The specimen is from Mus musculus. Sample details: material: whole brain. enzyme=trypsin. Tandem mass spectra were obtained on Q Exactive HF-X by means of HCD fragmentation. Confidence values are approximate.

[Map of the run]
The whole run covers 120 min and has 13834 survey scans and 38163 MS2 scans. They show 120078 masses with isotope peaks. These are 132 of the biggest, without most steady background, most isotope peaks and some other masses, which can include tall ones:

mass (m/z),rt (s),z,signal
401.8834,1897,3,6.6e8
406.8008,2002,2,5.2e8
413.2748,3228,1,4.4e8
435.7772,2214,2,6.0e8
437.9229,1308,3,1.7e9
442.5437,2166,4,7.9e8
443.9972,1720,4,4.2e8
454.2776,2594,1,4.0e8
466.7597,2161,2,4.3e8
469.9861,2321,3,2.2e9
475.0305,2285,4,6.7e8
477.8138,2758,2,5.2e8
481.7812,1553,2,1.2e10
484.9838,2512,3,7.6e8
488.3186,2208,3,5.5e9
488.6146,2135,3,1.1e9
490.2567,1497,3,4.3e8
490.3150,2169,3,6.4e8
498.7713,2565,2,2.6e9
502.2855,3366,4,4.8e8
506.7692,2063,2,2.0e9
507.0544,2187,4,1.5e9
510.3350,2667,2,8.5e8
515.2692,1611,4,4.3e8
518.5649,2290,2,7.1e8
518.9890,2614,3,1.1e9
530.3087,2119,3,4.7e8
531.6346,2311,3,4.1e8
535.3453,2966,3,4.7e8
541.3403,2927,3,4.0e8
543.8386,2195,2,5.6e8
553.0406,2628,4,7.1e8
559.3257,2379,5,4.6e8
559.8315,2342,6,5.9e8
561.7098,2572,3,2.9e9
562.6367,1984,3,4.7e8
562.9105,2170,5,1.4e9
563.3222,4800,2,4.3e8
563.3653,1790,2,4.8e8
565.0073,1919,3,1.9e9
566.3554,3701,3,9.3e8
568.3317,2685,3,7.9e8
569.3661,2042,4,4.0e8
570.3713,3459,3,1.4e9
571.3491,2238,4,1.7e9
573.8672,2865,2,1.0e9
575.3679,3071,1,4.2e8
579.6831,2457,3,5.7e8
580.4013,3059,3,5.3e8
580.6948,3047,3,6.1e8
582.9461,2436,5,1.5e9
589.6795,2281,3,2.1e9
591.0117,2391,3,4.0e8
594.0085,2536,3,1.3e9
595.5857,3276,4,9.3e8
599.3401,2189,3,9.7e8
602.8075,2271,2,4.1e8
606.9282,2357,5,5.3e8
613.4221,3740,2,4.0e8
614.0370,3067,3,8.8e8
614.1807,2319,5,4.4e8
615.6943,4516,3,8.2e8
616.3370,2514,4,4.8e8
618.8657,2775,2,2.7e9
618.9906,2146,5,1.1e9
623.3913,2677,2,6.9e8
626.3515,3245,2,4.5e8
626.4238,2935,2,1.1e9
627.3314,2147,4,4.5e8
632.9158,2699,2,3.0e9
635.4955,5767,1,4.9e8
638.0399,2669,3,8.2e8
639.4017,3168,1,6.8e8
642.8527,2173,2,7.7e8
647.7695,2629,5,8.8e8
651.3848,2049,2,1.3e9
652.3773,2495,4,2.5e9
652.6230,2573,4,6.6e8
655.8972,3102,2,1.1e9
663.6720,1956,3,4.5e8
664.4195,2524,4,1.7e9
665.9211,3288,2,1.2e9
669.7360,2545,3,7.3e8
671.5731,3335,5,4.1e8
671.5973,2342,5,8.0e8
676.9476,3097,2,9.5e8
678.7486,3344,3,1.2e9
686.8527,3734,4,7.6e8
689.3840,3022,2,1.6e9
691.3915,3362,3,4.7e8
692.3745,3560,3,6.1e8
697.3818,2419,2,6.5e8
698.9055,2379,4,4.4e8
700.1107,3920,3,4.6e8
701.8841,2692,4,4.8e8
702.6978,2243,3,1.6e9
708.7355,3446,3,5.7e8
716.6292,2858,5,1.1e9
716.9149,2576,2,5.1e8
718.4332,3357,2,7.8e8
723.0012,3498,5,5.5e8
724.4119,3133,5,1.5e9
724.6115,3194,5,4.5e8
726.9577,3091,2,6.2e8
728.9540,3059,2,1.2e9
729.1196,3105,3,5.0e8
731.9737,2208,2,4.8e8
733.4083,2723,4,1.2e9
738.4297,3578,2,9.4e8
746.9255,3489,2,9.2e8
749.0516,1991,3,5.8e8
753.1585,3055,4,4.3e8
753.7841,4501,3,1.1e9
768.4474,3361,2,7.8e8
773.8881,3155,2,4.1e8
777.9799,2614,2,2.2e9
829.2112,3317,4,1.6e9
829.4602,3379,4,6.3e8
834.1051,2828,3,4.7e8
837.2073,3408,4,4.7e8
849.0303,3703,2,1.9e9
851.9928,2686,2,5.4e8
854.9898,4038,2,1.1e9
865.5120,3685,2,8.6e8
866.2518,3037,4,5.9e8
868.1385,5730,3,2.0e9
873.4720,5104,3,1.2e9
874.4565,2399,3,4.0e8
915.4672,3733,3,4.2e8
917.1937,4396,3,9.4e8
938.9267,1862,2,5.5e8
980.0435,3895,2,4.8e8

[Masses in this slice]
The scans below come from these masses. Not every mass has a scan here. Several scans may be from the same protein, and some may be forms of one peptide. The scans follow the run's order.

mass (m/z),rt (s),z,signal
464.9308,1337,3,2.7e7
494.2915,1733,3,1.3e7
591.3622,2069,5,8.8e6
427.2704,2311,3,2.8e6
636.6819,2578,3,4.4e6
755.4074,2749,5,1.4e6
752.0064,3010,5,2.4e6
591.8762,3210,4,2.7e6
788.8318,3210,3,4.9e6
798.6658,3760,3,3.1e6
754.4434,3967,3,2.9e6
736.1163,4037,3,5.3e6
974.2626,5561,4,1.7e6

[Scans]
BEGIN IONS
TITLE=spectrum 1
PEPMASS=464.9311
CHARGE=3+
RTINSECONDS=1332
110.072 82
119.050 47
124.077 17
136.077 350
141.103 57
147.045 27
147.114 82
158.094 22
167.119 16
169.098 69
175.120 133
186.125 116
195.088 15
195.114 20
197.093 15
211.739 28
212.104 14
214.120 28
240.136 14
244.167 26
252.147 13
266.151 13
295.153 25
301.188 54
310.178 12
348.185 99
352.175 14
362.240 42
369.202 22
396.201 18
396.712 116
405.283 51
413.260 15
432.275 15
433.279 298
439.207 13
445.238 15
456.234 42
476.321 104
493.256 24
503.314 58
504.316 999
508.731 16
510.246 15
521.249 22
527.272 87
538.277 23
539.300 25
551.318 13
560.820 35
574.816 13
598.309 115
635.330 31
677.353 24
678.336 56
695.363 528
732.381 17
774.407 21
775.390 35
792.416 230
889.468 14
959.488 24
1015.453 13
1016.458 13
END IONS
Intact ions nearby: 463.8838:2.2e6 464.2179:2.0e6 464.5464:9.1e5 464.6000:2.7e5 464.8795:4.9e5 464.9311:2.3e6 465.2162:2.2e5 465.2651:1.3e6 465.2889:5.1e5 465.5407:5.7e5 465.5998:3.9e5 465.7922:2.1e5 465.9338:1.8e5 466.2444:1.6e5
Peaks accounted for:
175.120 y1 +R
369.202 y3 +GH
456.234 y4 +S
527.272 y5 +A
598.309 y6 +A
695.363 y7 +P
348.185 y7++
792.416 y8 +P
396.712 y8++
889.468 y9 +P
445.238 y9++
362.240 b1 +(tmtpro)-G
433.279 b2 +A
504.316 b3 +A
158.094 y1-NH3
295.153 y2-NH3
352.175 y3-NH3
439.207 y4-NH3
510.246 y5-NH3
677.353 y7-H2O
678.336 y7-NH3
774.407 y8-H2O
775.390 y8-NH3
405.283 a2
476.321 a3
141.103 int. AP-CO
167.119 int. PP-CO
169.098 int. AP
195.088 int. GH
195.114 int. PP
240.136 int. AAP
266.151 int. APP
521.249 int. PAASGH
110.072 H immonium
Shortlist:
  (tmtpro)-GAAPPPAASGHR 0.99
Source protein: Microtubule-associated protein 1A (Map1a, Q9QYR6)

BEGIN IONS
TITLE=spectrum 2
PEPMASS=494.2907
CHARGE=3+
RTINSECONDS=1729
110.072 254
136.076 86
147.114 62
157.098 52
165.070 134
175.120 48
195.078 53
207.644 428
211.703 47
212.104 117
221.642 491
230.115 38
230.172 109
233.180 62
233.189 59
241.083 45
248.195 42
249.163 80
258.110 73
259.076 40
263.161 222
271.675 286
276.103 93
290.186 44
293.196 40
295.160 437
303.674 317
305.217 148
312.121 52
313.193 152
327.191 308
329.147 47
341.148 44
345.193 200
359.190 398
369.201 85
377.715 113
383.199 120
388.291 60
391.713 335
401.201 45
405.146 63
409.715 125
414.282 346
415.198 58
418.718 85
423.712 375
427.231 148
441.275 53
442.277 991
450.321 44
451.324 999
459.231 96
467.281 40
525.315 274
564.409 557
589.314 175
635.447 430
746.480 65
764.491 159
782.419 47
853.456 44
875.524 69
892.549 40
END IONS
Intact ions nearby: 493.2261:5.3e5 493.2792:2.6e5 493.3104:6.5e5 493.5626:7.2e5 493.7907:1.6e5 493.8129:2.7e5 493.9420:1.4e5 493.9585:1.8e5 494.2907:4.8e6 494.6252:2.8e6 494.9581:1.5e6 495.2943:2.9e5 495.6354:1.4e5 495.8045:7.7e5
Peaks accounted for:
451.324 y1 +K(tmtpro)
564.409 y2 +L
635.447 y3 +A
764.491 y4 +E
892.549 y5 +Q
442.277 b1 +(tmtpro)-H
221.642 b1++
589.314 b2 +M(ox)
295.160 b2++
359.190 b3++ +Q
423.712 b4++ +E
459.231 b5++ +A
746.480 y4-H2O
875.524 y5-NH3
525.315 b2-CH4SO
782.419 b4-CH4SO
415.198 b4-NH3++
853.456 b5-CH4SO
414.282 a1
230.115 int. QE-CO
258.110 int. QE
276.103 int. M(ox)Q
329.147 int. QEA
405.146 int. M(ox)QE
110.072 H immonium
305.217 tag ion
Shortlist:
  (tmtpro)-HM(ox)QEALK(tmtpro) 0.99
Source protein: Microtubule-associated protein 1A (Map1a, Q9QYR6)

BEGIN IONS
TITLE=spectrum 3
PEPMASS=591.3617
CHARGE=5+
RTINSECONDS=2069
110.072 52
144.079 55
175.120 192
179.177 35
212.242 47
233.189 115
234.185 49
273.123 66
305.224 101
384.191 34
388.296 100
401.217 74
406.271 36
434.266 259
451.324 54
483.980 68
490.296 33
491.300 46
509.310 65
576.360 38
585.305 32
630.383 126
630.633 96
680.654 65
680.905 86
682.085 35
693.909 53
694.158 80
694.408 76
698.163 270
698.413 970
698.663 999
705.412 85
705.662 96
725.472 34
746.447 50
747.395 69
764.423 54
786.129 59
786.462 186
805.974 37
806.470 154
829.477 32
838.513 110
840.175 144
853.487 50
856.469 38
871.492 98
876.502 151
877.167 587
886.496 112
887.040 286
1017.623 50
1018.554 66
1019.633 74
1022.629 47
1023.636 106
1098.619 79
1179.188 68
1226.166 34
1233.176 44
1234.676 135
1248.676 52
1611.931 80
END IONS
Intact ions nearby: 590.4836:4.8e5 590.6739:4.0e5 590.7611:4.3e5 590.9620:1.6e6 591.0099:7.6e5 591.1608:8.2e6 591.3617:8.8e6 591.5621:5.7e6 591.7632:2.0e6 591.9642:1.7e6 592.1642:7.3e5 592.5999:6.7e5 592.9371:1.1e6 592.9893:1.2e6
Peaks accounted for:
175.120 y1 +R
401.217 y3 +PE
1017.623 y6 +PSK(tmtpro)
509.310 y6++
725.472 y7++ +K(tmtpro)
483.980 y7+++
838.513 y9++ +PE
887.040 y10++ +P
840.175 y14+++
434.266 b1 +(tmtpro)-E
747.395 b4 +PSE
384.191 y3-NH3
406.271 a1
Shortlist:
  (tmtpro)-EPSEK(tmtpro)PPEK(tmtpro)PSK(tmtpro)PER via the M+1 peak 0.99
Source protein: Microtubule-associated protein 1A (Map1a, Q9QYR6)

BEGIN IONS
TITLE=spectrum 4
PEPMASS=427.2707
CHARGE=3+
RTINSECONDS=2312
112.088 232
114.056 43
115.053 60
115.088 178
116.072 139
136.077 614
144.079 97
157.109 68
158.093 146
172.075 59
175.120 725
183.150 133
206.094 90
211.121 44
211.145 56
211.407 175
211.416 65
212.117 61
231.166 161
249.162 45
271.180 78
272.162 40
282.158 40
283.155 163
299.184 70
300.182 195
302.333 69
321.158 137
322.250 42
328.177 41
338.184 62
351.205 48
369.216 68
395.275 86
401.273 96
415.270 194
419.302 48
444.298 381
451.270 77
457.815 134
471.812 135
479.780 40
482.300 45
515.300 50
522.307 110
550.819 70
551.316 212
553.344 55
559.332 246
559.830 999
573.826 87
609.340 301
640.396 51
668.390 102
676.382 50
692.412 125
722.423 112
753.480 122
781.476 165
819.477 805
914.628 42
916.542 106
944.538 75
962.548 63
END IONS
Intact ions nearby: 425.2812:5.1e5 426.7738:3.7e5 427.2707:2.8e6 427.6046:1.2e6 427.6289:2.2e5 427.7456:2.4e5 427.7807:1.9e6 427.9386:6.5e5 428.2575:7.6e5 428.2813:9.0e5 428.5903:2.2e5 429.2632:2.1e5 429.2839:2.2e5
Peaks accounted for:
175.120 y1 +R
338.184 y2 +Y
451.270 y3 +L
522.307 y4 +A
609.340 y5 +S
722.423 y6 +L
819.477 y7 +P
231.166 b1++ +(tmtpro)-R
415.270 b5++
471.812 b6++ +L
553.344 b7++ +Y
157.109 y1-H2O
158.093 y1-NH3
321.158 y2-NH3
271.180 b2-NH3++
640.396 precursor++
272.162 int. LSA
369.216 int. PLSA
482.300 int. PLSAL
112.088 R-NH3 immonium
136.077 Y immonium
Shortlist:
  (tmtpro)-RPLSALYR 0.99
Source protein: RNA-binding Raly-like protein (Ralyl, Q8BTF8)

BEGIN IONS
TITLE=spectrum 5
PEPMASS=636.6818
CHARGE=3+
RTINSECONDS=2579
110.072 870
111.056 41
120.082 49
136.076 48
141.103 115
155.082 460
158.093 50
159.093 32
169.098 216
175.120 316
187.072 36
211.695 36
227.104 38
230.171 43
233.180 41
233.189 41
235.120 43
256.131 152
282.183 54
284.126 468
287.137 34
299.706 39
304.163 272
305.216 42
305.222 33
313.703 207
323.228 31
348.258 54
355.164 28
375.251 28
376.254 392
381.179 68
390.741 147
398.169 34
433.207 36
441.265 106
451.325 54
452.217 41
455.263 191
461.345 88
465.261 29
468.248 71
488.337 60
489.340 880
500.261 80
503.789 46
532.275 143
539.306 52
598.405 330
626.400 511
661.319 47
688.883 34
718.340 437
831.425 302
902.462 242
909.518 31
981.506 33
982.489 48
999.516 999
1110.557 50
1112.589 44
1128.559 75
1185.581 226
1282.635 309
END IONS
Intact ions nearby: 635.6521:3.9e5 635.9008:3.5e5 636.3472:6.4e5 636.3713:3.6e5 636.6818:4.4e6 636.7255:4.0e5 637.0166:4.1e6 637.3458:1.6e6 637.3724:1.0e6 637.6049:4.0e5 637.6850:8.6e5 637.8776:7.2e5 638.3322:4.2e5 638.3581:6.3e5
Peaks accounted for:
175.120 y1 +R
304.163 y2 +E
433.207 y3 +E
532.275 y4 +V
661.319 y5 +E
718.340 y6 +G
831.425 y7 +L
902.462 y8 +A
999.516 y9 +P
500.261 y9++
1128.559 y10 +E
1185.581 y11 +G
1282.635 y12 +P
376.254 b1 +(tmtpro)-A
489.340 b2 +L
626.400 b3 +H
313.703 b3++
390.741 b5++ +PG
909.518 b6 +E
455.263 b6++
503.789 b7++ +P
539.306 b8++ +A
688.883 b11++ +LGE
158.093 y1-NH3
287.137 y2-NH3
981.506 y9-H2O
982.489 y9-NH3
1110.557 y10-H2O
348.258 a1
461.345 a2
598.405 a3
141.103 int. PA-CO
155.082 int. PG
169.098 int. PA
187.072 int. GE
227.104 int. EP
235.120 int. HP
282.183 int. PAL
284.126 int. PGE
355.164 int. GEPA
381.179 int. PGEP
452.217 int. PGEPA
468.248 int. PALGE
110.072 H immonium
305.216 tag ion
Shortlist:
  (tmtpro)-ALHPGEPALGEVEER 0.99
Source protein: Microtubule-associated protein 1A (Map1a, Q9QYR6)

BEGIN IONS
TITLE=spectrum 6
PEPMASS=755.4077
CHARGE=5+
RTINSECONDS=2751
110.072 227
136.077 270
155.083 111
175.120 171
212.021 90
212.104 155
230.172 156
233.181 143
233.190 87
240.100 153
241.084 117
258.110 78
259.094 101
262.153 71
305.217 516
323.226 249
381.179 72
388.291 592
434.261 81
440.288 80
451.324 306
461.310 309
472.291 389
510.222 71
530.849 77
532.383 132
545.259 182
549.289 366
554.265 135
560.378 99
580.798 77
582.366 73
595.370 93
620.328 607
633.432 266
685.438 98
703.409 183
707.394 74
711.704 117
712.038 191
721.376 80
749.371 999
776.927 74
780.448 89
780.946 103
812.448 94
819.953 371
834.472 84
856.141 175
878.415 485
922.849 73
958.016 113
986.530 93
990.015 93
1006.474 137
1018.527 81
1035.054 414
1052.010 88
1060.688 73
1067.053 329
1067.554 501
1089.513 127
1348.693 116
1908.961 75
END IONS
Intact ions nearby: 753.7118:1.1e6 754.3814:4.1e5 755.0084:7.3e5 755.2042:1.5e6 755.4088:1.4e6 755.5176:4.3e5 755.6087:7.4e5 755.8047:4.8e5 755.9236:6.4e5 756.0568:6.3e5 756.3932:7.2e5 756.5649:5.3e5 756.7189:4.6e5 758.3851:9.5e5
Peaks accounted for:
175.120 y1 +R
262.153 y2 +S
472.291 y4 +PL
1060.688 y7 +GK(tmtpro)V
530.849 y7++
595.370 y8++ +E
703.409 y10++ +SE
776.927 y11++ +M(ox)
812.448 y12++ +A
990.015 y15++ +PEE
1018.527 y16++ +G
1067.053 y17++ +P
711.704 y17+++
434.261 b1 +(tmtpro)-E
549.289 b2 +D
620.328 b3 +A
749.371 b4 +E
878.415 b5 +E
1006.474 b6 +Q
819.953 b9++ +TVK(tmtpro)
1067.554 b21+++
780.448 y12-CH4SO++
958.016 y15-CH4SO++
986.530 y16-CH4SO++
1035.054 y17-CH4SO++
1089.513 b7-H2O
721.376 a4
155.083 int. PG
240.100 int. EQ-H2O
241.084 int. EE-H2O
258.110 int. EQ
259.094 int. EE
381.179 int. PGPE
510.222 int. PGPEE
532.383 int. VK(tmtpro)
633.432 int. TVK(tmtpro)
305.217 tag ion
712.038 y17+++ 13C
780.946 y12-CH4SO++ 13C
Shortlist:
  (tmtpro)-EDAEEQTVK(tmtpro)PGPEEAM(ox)SEEGK(tmtpro)VPLSR via the M+2 peak 0.99
Source protein: Microtubule-associated protein 1A (Map1a, Q9QYR6)

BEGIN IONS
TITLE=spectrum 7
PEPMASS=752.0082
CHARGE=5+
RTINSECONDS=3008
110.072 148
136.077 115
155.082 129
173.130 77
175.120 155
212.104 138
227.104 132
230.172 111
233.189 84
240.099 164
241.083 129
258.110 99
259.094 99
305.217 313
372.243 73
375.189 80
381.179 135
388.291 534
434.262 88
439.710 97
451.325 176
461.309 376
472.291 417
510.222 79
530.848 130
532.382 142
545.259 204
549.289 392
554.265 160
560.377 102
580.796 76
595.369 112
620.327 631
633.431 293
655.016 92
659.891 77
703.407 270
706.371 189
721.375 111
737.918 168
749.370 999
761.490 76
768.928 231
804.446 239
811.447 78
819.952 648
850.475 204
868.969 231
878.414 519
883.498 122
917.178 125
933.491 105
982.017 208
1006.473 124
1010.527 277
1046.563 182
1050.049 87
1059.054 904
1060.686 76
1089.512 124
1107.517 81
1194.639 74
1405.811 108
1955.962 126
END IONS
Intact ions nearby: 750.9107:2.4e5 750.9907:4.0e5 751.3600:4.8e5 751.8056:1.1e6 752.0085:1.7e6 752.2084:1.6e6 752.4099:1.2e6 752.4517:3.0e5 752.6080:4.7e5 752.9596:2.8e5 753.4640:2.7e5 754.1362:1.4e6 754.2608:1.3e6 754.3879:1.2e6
Peaks accounted for:
175.120 y1 +R
472.291 y4 +PLS
1060.686 y7 +GK(tmtpro)V
530.848 y7++
595.369 y8++ +E
659.891 y9++ +E
1405.811 y10 +S
703.407 y10++
768.928 y11++ +M
804.446 y12++ +A
868.969 y13++ +E
933.491 y14++ +E
982.017 y15++ +P
655.016 y15+++
1010.527 y16++ +G
1059.054 y17++ +P
706.371 y17+++
850.475 y18+++ +K(tmtpro)
883.498 y19+++ +V
917.178 y20+++ +T
434.262 b1 +(tmtpro)-E
549.289 b2 +D
620.327 b3 +A
749.370 b4 +E
878.414 b5 +E
1006.473 b6 +Q
1107.517 b7 +T
819.952 b9++ +VK(tmtpro)
1050.049 y17-H2O++
1089.512 b7-H2O
721.375 a4
155.082 int. PG
227.104 int. PE
240.099 int. EQ-H2O
241.083 int. EE-H2O
258.110 int. EQ
259.094 int. EE
381.179 int. PGPE
510.222 int. PGPEE
532.382 int. VK(tmtpro)
633.431 int. TVK(tmtpro)
761.490 int. QTVK(tmtpro)
305.217 tag ion
Shortlist:
  (tmtpro)-EDAEEQTVK(tmtpro)PGPEEAMSEEGK(tmtpro)VPLSR via the M+1 peak 0.99
Source protein: Microtubule-associated protein 1A (Map1a, Q9QYR6)

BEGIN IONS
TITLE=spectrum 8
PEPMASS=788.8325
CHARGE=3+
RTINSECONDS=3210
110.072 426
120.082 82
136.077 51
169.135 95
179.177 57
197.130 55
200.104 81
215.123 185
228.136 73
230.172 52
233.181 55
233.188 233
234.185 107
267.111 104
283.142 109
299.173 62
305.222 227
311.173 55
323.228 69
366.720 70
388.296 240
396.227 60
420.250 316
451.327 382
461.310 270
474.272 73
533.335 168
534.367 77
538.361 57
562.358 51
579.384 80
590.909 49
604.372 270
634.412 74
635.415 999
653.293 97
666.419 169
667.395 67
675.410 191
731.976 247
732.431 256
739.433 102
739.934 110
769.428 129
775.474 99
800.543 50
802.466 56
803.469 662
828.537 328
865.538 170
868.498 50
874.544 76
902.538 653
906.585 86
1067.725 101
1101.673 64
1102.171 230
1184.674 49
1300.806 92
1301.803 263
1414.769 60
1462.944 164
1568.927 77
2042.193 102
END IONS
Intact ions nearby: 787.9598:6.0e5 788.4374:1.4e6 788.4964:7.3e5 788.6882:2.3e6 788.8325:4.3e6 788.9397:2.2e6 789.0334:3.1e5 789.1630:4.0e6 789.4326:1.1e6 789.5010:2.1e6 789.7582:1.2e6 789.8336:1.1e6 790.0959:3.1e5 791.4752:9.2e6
Peaks accounted for:
451.327 y1 +K(tmtpro)
538.361 y2 +S
635.415 y3 +P
1067.725 y4 +K(tmtpro)
534.367 y4++
590.909 y5++ +L
1462.944 y8 +PAN
731.976 y8++
420.250 b1 +(tmtpro)-D
533.335 b2 +L
604.372 b3 +A
675.410 b4 +A
732.431 b5 +G
803.469 b6 +A
902.538 b7 +V
1184.674 b10 +PAN
865.538 b12++ +LK(tmtpro)
775.474 a6
874.544 a7
169.135 int. VP-CO
197.130 int. VP
200.104 int. AAG
228.136 int. NL
283.142 int. PAN
299.173 int. ANL
396.227 int. PANL
828.537 int. PANLK(tmtpro)
Shortlist:
  (tmtpro)-DLAAGAVPANLK(tmtpro)PSK(tmtpro) 0.99
Source protein: Microtubule-associated protein 1A (Map1a, Q9QYR6)

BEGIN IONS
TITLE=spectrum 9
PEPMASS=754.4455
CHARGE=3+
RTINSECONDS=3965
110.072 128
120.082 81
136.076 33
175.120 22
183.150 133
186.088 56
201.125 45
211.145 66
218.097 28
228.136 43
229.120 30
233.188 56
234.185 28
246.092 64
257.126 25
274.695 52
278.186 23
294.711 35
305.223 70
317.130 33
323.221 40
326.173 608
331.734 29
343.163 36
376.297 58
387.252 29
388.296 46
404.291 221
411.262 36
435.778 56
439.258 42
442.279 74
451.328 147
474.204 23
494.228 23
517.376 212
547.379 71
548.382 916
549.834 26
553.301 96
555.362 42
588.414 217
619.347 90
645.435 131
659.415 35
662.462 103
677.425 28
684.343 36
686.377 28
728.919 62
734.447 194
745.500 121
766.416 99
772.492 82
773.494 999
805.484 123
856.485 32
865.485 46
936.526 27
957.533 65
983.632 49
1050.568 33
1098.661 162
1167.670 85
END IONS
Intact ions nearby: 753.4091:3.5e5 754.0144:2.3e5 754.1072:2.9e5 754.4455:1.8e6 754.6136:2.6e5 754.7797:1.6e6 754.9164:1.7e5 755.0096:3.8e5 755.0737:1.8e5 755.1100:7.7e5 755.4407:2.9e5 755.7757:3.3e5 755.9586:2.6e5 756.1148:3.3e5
Peaks accounted for:
451.328 y1 +K(tmtpro)
548.382 y2 +P
274.695 y2++
677.425 y3 +E
734.447 y4 +G
805.484 y5 +A
936.526 y6 +M
1050.568 y7 +N
404.291 b1 +(tmtpro)-V
517.376 b2 +I
588.414 b3 +A
645.435 b4 +G
773.494 b5 +Q
983.632 b7 +PL
1098.661 b8 +D
659.415 y3-H2O
376.297 a1
745.500 a5
183.150 int. PL-CO
186.088 int. GQ
201.125 int. LD-CO
211.145 int. PL
218.097 int. NM-CO
228.136 int. IN
229.120 int. LD
246.092 int. NM
257.126 int. AGQ
317.130 int. NMA
326.173 int. PLD
343.163 int. DIN
439.258 int. PLDI
Shortlist:
  (tmtpro)-VIAGQPLDINMAGEPK(tmtpro) 0.99
Source protein: RNA-binding Raly-like protein (Ralyl, Q8BTF8)

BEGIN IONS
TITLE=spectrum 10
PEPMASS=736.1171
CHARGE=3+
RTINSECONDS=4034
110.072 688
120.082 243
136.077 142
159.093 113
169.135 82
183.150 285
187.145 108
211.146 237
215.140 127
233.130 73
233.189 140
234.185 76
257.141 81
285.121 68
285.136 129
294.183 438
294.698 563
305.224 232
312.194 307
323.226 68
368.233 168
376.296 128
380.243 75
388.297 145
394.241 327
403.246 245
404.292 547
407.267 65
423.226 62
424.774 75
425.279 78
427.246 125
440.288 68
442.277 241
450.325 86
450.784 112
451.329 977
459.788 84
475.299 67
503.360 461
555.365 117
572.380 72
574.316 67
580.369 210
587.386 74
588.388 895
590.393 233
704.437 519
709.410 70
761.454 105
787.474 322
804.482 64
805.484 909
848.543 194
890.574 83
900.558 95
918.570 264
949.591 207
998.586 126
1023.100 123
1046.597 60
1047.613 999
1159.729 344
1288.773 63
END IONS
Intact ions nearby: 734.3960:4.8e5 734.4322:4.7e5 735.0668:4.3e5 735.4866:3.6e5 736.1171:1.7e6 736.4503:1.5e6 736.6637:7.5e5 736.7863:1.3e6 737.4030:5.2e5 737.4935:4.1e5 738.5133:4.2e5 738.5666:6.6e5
Peaks accounted for:
451.329 y1 +K(tmtpro)
588.388 y2 +H
294.698 y2++
368.233 y3++ +F
848.543 y4 +L
424.774 y4++
949.591 y5 +T
475.299 y5++
1159.729 y7 +PL
580.369 y7++
1288.773 y8 +E
404.292 b1 +(tmtpro)-V
503.360 b2 +V
590.393 b3 +S
704.437 b4 +N
805.484 b5 +T
918.570 b6 +I
1047.613 b7 +E
572.380 b3-H2O
787.474 b5-H2O
900.558 b6-H2O
376.296 a1
890.574 a6
183.150 int. PL-CO
187.145 int. TI-CO
211.146 int. PL
215.140 int. TI
257.141 int. FH-CO
285.136 int. FH
294.183 int. PLT-H2O
312.194 int. PLT
425.279 int. PLTL
709.410 int. PLTLFH
110.072 H immonium
120.082 F immonium
Shortlist:
  (tmtpro)-VVSNTIEPLTLFHK(tmtpro) 0.99
Source protein: Microtubule-associated protein 1A (Map1a, Q9QYR6)

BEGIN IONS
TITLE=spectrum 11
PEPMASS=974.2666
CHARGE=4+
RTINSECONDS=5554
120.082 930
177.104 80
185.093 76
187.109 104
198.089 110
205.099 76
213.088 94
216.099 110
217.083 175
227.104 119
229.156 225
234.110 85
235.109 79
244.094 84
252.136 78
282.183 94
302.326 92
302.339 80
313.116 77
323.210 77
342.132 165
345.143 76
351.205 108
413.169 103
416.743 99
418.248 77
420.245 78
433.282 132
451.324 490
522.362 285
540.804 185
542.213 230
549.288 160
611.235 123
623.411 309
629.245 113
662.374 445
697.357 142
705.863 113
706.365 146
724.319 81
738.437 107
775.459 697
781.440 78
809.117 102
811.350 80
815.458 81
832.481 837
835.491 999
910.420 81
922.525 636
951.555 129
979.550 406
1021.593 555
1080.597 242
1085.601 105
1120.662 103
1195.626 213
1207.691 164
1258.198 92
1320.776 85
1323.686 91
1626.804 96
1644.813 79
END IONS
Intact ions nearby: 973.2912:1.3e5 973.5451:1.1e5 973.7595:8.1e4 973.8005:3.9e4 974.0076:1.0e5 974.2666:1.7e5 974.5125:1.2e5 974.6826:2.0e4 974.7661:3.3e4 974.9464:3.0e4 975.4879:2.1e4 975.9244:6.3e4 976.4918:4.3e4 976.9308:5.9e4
Peaks accounted for:
451.324 y1 +K(tmtpro)
522.362 y2 +A
623.411 y3 +T
738.437 y4 +D
835.491 y5 +P
418.248 y5++
922.525 y6 +S
1021.593 y7 +V
1120.662 y8 +V
1207.691 y9 +S
1320.776 y10 +L
420.245 b1 +(tmtpro)-D
549.288 b2 +E
662.374 b3 +L
775.459 b4 +L
832.481 b5 +G
979.550 b6 +F
1080.597 b7 +T
1195.626 b8 +D
1323.686 b9 +Q
1644.813 b12 +SFS
1626.804 b12-H2O
951.555 a6
177.104 int. GF-CO
185.093 int. SP
187.109 int. SV
198.089 int. QS-H2O
205.099 int. GF
213.088 int. PD
216.099 int. QS
217.083 int. TD
227.104 int. PE
235.109 int. SF
244.094 int. DQ
342.132 int. PED
345.143 int. TDQ
413.169 int. PEDA
542.213 int. PEDAE
629.245 int. PEDAES
120.082 F immonium
Shortlist:
  (tmtpro)-DELLGFTDQSFSPEDAESLSVLSVVSPDTAK(tmtpro) via the M+2 peak 0.99
Source protein: Microtubule-associated protein 1A (Map1a, Q9QYR6)

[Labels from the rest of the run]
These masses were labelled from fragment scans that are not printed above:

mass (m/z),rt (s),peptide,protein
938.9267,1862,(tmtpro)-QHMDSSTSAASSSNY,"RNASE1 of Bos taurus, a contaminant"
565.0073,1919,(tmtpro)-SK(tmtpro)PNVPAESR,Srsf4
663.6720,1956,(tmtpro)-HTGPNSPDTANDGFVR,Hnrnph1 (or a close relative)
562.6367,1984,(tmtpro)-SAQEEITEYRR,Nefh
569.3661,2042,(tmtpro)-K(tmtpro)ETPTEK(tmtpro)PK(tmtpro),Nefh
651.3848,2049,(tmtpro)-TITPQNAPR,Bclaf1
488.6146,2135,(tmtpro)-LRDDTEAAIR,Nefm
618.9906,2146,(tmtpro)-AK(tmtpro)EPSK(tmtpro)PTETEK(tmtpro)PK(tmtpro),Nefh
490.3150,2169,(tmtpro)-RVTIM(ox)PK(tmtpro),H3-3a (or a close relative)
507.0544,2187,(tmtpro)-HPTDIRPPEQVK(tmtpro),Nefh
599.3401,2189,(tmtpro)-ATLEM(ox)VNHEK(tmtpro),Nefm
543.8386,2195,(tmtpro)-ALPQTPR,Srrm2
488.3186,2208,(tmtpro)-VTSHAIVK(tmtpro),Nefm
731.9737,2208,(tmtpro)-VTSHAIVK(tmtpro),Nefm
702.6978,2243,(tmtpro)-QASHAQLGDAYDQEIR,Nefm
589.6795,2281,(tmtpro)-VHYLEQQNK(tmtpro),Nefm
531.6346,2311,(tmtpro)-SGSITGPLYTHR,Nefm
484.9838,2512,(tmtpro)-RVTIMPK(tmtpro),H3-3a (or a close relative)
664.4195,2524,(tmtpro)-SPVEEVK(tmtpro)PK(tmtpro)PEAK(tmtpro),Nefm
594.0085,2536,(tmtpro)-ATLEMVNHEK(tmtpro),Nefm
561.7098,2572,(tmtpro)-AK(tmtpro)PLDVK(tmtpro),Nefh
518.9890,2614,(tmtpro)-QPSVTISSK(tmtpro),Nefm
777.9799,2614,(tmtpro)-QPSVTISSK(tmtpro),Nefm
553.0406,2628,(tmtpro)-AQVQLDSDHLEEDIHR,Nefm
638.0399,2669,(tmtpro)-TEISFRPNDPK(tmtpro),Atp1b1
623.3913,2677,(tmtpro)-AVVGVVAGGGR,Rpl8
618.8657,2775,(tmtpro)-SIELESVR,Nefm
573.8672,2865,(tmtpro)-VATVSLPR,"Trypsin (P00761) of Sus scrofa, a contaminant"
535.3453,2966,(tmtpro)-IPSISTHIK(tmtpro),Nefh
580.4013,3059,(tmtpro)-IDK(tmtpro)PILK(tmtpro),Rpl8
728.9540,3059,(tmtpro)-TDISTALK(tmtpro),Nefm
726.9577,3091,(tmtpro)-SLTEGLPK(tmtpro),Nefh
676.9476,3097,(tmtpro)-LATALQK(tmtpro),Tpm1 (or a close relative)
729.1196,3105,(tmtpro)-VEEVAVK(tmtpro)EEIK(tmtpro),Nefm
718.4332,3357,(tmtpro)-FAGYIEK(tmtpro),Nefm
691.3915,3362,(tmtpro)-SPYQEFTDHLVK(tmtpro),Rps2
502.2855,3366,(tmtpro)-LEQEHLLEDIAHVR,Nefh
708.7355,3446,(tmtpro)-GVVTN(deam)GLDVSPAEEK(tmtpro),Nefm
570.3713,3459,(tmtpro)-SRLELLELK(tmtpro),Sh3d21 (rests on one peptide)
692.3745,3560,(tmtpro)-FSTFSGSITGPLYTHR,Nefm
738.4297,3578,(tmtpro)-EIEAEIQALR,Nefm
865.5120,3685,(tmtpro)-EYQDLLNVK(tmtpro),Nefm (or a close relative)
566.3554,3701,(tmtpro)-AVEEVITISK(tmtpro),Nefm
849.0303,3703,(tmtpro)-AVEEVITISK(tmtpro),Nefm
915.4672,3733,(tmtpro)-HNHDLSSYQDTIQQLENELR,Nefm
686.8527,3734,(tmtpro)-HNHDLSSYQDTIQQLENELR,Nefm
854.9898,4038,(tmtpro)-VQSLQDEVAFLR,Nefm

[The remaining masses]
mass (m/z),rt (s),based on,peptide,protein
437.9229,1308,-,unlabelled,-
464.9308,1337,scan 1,(tmtpro)-GAAPPPAASGHR,Map1a
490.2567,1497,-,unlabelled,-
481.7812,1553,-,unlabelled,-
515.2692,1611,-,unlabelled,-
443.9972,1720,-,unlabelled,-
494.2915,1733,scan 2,(tmtpro)-HM(ox)QEALK(tmtpro),Map1a
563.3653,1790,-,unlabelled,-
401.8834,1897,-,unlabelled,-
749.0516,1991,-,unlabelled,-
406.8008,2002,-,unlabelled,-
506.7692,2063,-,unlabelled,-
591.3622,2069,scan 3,(tmtpro)-EPSEK(tmtpro)PPEK(tmtpro)PSK(tmtpro)PER via the M+1 peak,Map1a
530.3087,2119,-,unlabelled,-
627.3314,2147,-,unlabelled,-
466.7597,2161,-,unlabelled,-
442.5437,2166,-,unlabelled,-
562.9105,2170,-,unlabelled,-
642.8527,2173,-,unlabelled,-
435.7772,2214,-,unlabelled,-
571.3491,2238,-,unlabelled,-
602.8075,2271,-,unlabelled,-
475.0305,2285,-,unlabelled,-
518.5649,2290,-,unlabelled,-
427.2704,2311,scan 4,(tmtpro)-RPLSALYR,Ralyl
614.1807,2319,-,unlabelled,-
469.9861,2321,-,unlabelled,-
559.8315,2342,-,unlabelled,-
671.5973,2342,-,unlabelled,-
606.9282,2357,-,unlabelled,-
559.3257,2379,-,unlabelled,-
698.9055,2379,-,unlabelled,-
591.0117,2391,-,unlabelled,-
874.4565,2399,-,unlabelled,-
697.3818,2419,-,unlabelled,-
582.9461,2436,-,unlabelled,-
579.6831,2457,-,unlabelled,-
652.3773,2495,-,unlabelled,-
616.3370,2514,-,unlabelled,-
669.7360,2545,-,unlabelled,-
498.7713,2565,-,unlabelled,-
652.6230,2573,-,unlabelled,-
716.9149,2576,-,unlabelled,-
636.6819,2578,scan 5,(tmtpro)-ALHPGEPALGEVEER,Map1a
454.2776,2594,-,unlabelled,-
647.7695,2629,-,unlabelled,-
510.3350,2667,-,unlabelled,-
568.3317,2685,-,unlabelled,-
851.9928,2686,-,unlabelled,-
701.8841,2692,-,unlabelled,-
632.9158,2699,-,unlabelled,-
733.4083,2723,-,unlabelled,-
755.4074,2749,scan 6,(tmtpro)-EDAEEQTVK(tmtpro)PGPEEAM(ox)SEEGK(tmtpro)VPLSR via the M+2 peak,Map1a
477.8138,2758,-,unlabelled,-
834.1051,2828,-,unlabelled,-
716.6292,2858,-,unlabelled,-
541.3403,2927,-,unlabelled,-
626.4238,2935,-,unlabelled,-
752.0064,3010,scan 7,(tmtpro)-EDAEEQTVK(tmtpro)PGPEEAMSEEGK(tmtpro)VPLSR via the M+1 peak,Map1a
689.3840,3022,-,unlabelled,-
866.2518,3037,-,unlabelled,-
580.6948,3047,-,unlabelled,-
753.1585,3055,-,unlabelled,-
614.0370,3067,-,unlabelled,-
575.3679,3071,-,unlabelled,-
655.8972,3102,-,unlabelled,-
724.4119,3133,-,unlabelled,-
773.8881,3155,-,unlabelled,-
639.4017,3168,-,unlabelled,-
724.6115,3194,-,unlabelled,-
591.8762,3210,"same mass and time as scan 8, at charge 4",(tmtpro)-DLAAGAVPANLK(tmtpro)PSK(tmtpro),Map1a
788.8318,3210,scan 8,(tmtpro)-DLAAGAVPANLK(tmtpro)PSK(tmtpro),Map1a
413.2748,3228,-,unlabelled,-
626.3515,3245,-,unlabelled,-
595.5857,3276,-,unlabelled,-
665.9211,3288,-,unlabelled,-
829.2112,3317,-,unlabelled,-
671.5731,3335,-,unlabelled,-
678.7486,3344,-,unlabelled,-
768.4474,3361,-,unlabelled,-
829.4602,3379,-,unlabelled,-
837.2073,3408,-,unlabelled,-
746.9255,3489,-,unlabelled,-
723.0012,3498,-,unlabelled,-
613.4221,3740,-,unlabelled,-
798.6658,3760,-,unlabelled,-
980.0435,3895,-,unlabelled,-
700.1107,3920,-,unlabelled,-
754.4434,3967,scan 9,(tmtpro)-VIAGQPLDINMAGEPK(tmtpro),Ralyl
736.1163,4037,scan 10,(tmtpro)-VVSNTIEPLTLFHK(tmtpro),Map1a
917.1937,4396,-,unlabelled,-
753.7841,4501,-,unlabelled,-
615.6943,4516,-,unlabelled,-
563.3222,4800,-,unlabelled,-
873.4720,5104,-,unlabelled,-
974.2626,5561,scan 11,(tmtpro)-DELLGFTDQSFSPEDAESLSVLSVVSPDTAK(tmtpro) via the M+2 peak,Map1a
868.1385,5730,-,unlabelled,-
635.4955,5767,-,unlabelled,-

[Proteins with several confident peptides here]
- Scans 1, 2, 3, 5, 6, 7, 8, 10 and 11: 8 peptides of Microtubule-associated protein 1A (Map1a, Q9QYR6). These scans cover residues 179-192, 298-312, 365-379, 510-521, 683-689, 964-978, 1036-1061 and 1122-1152 of its 2776 residues.
- Scans 4 and 9: 2 peptides of RNA-binding Raly-like protein (Ralyl, Q8BTF8). These scans cover residues 79-94 and 104-111 of its 293 residues.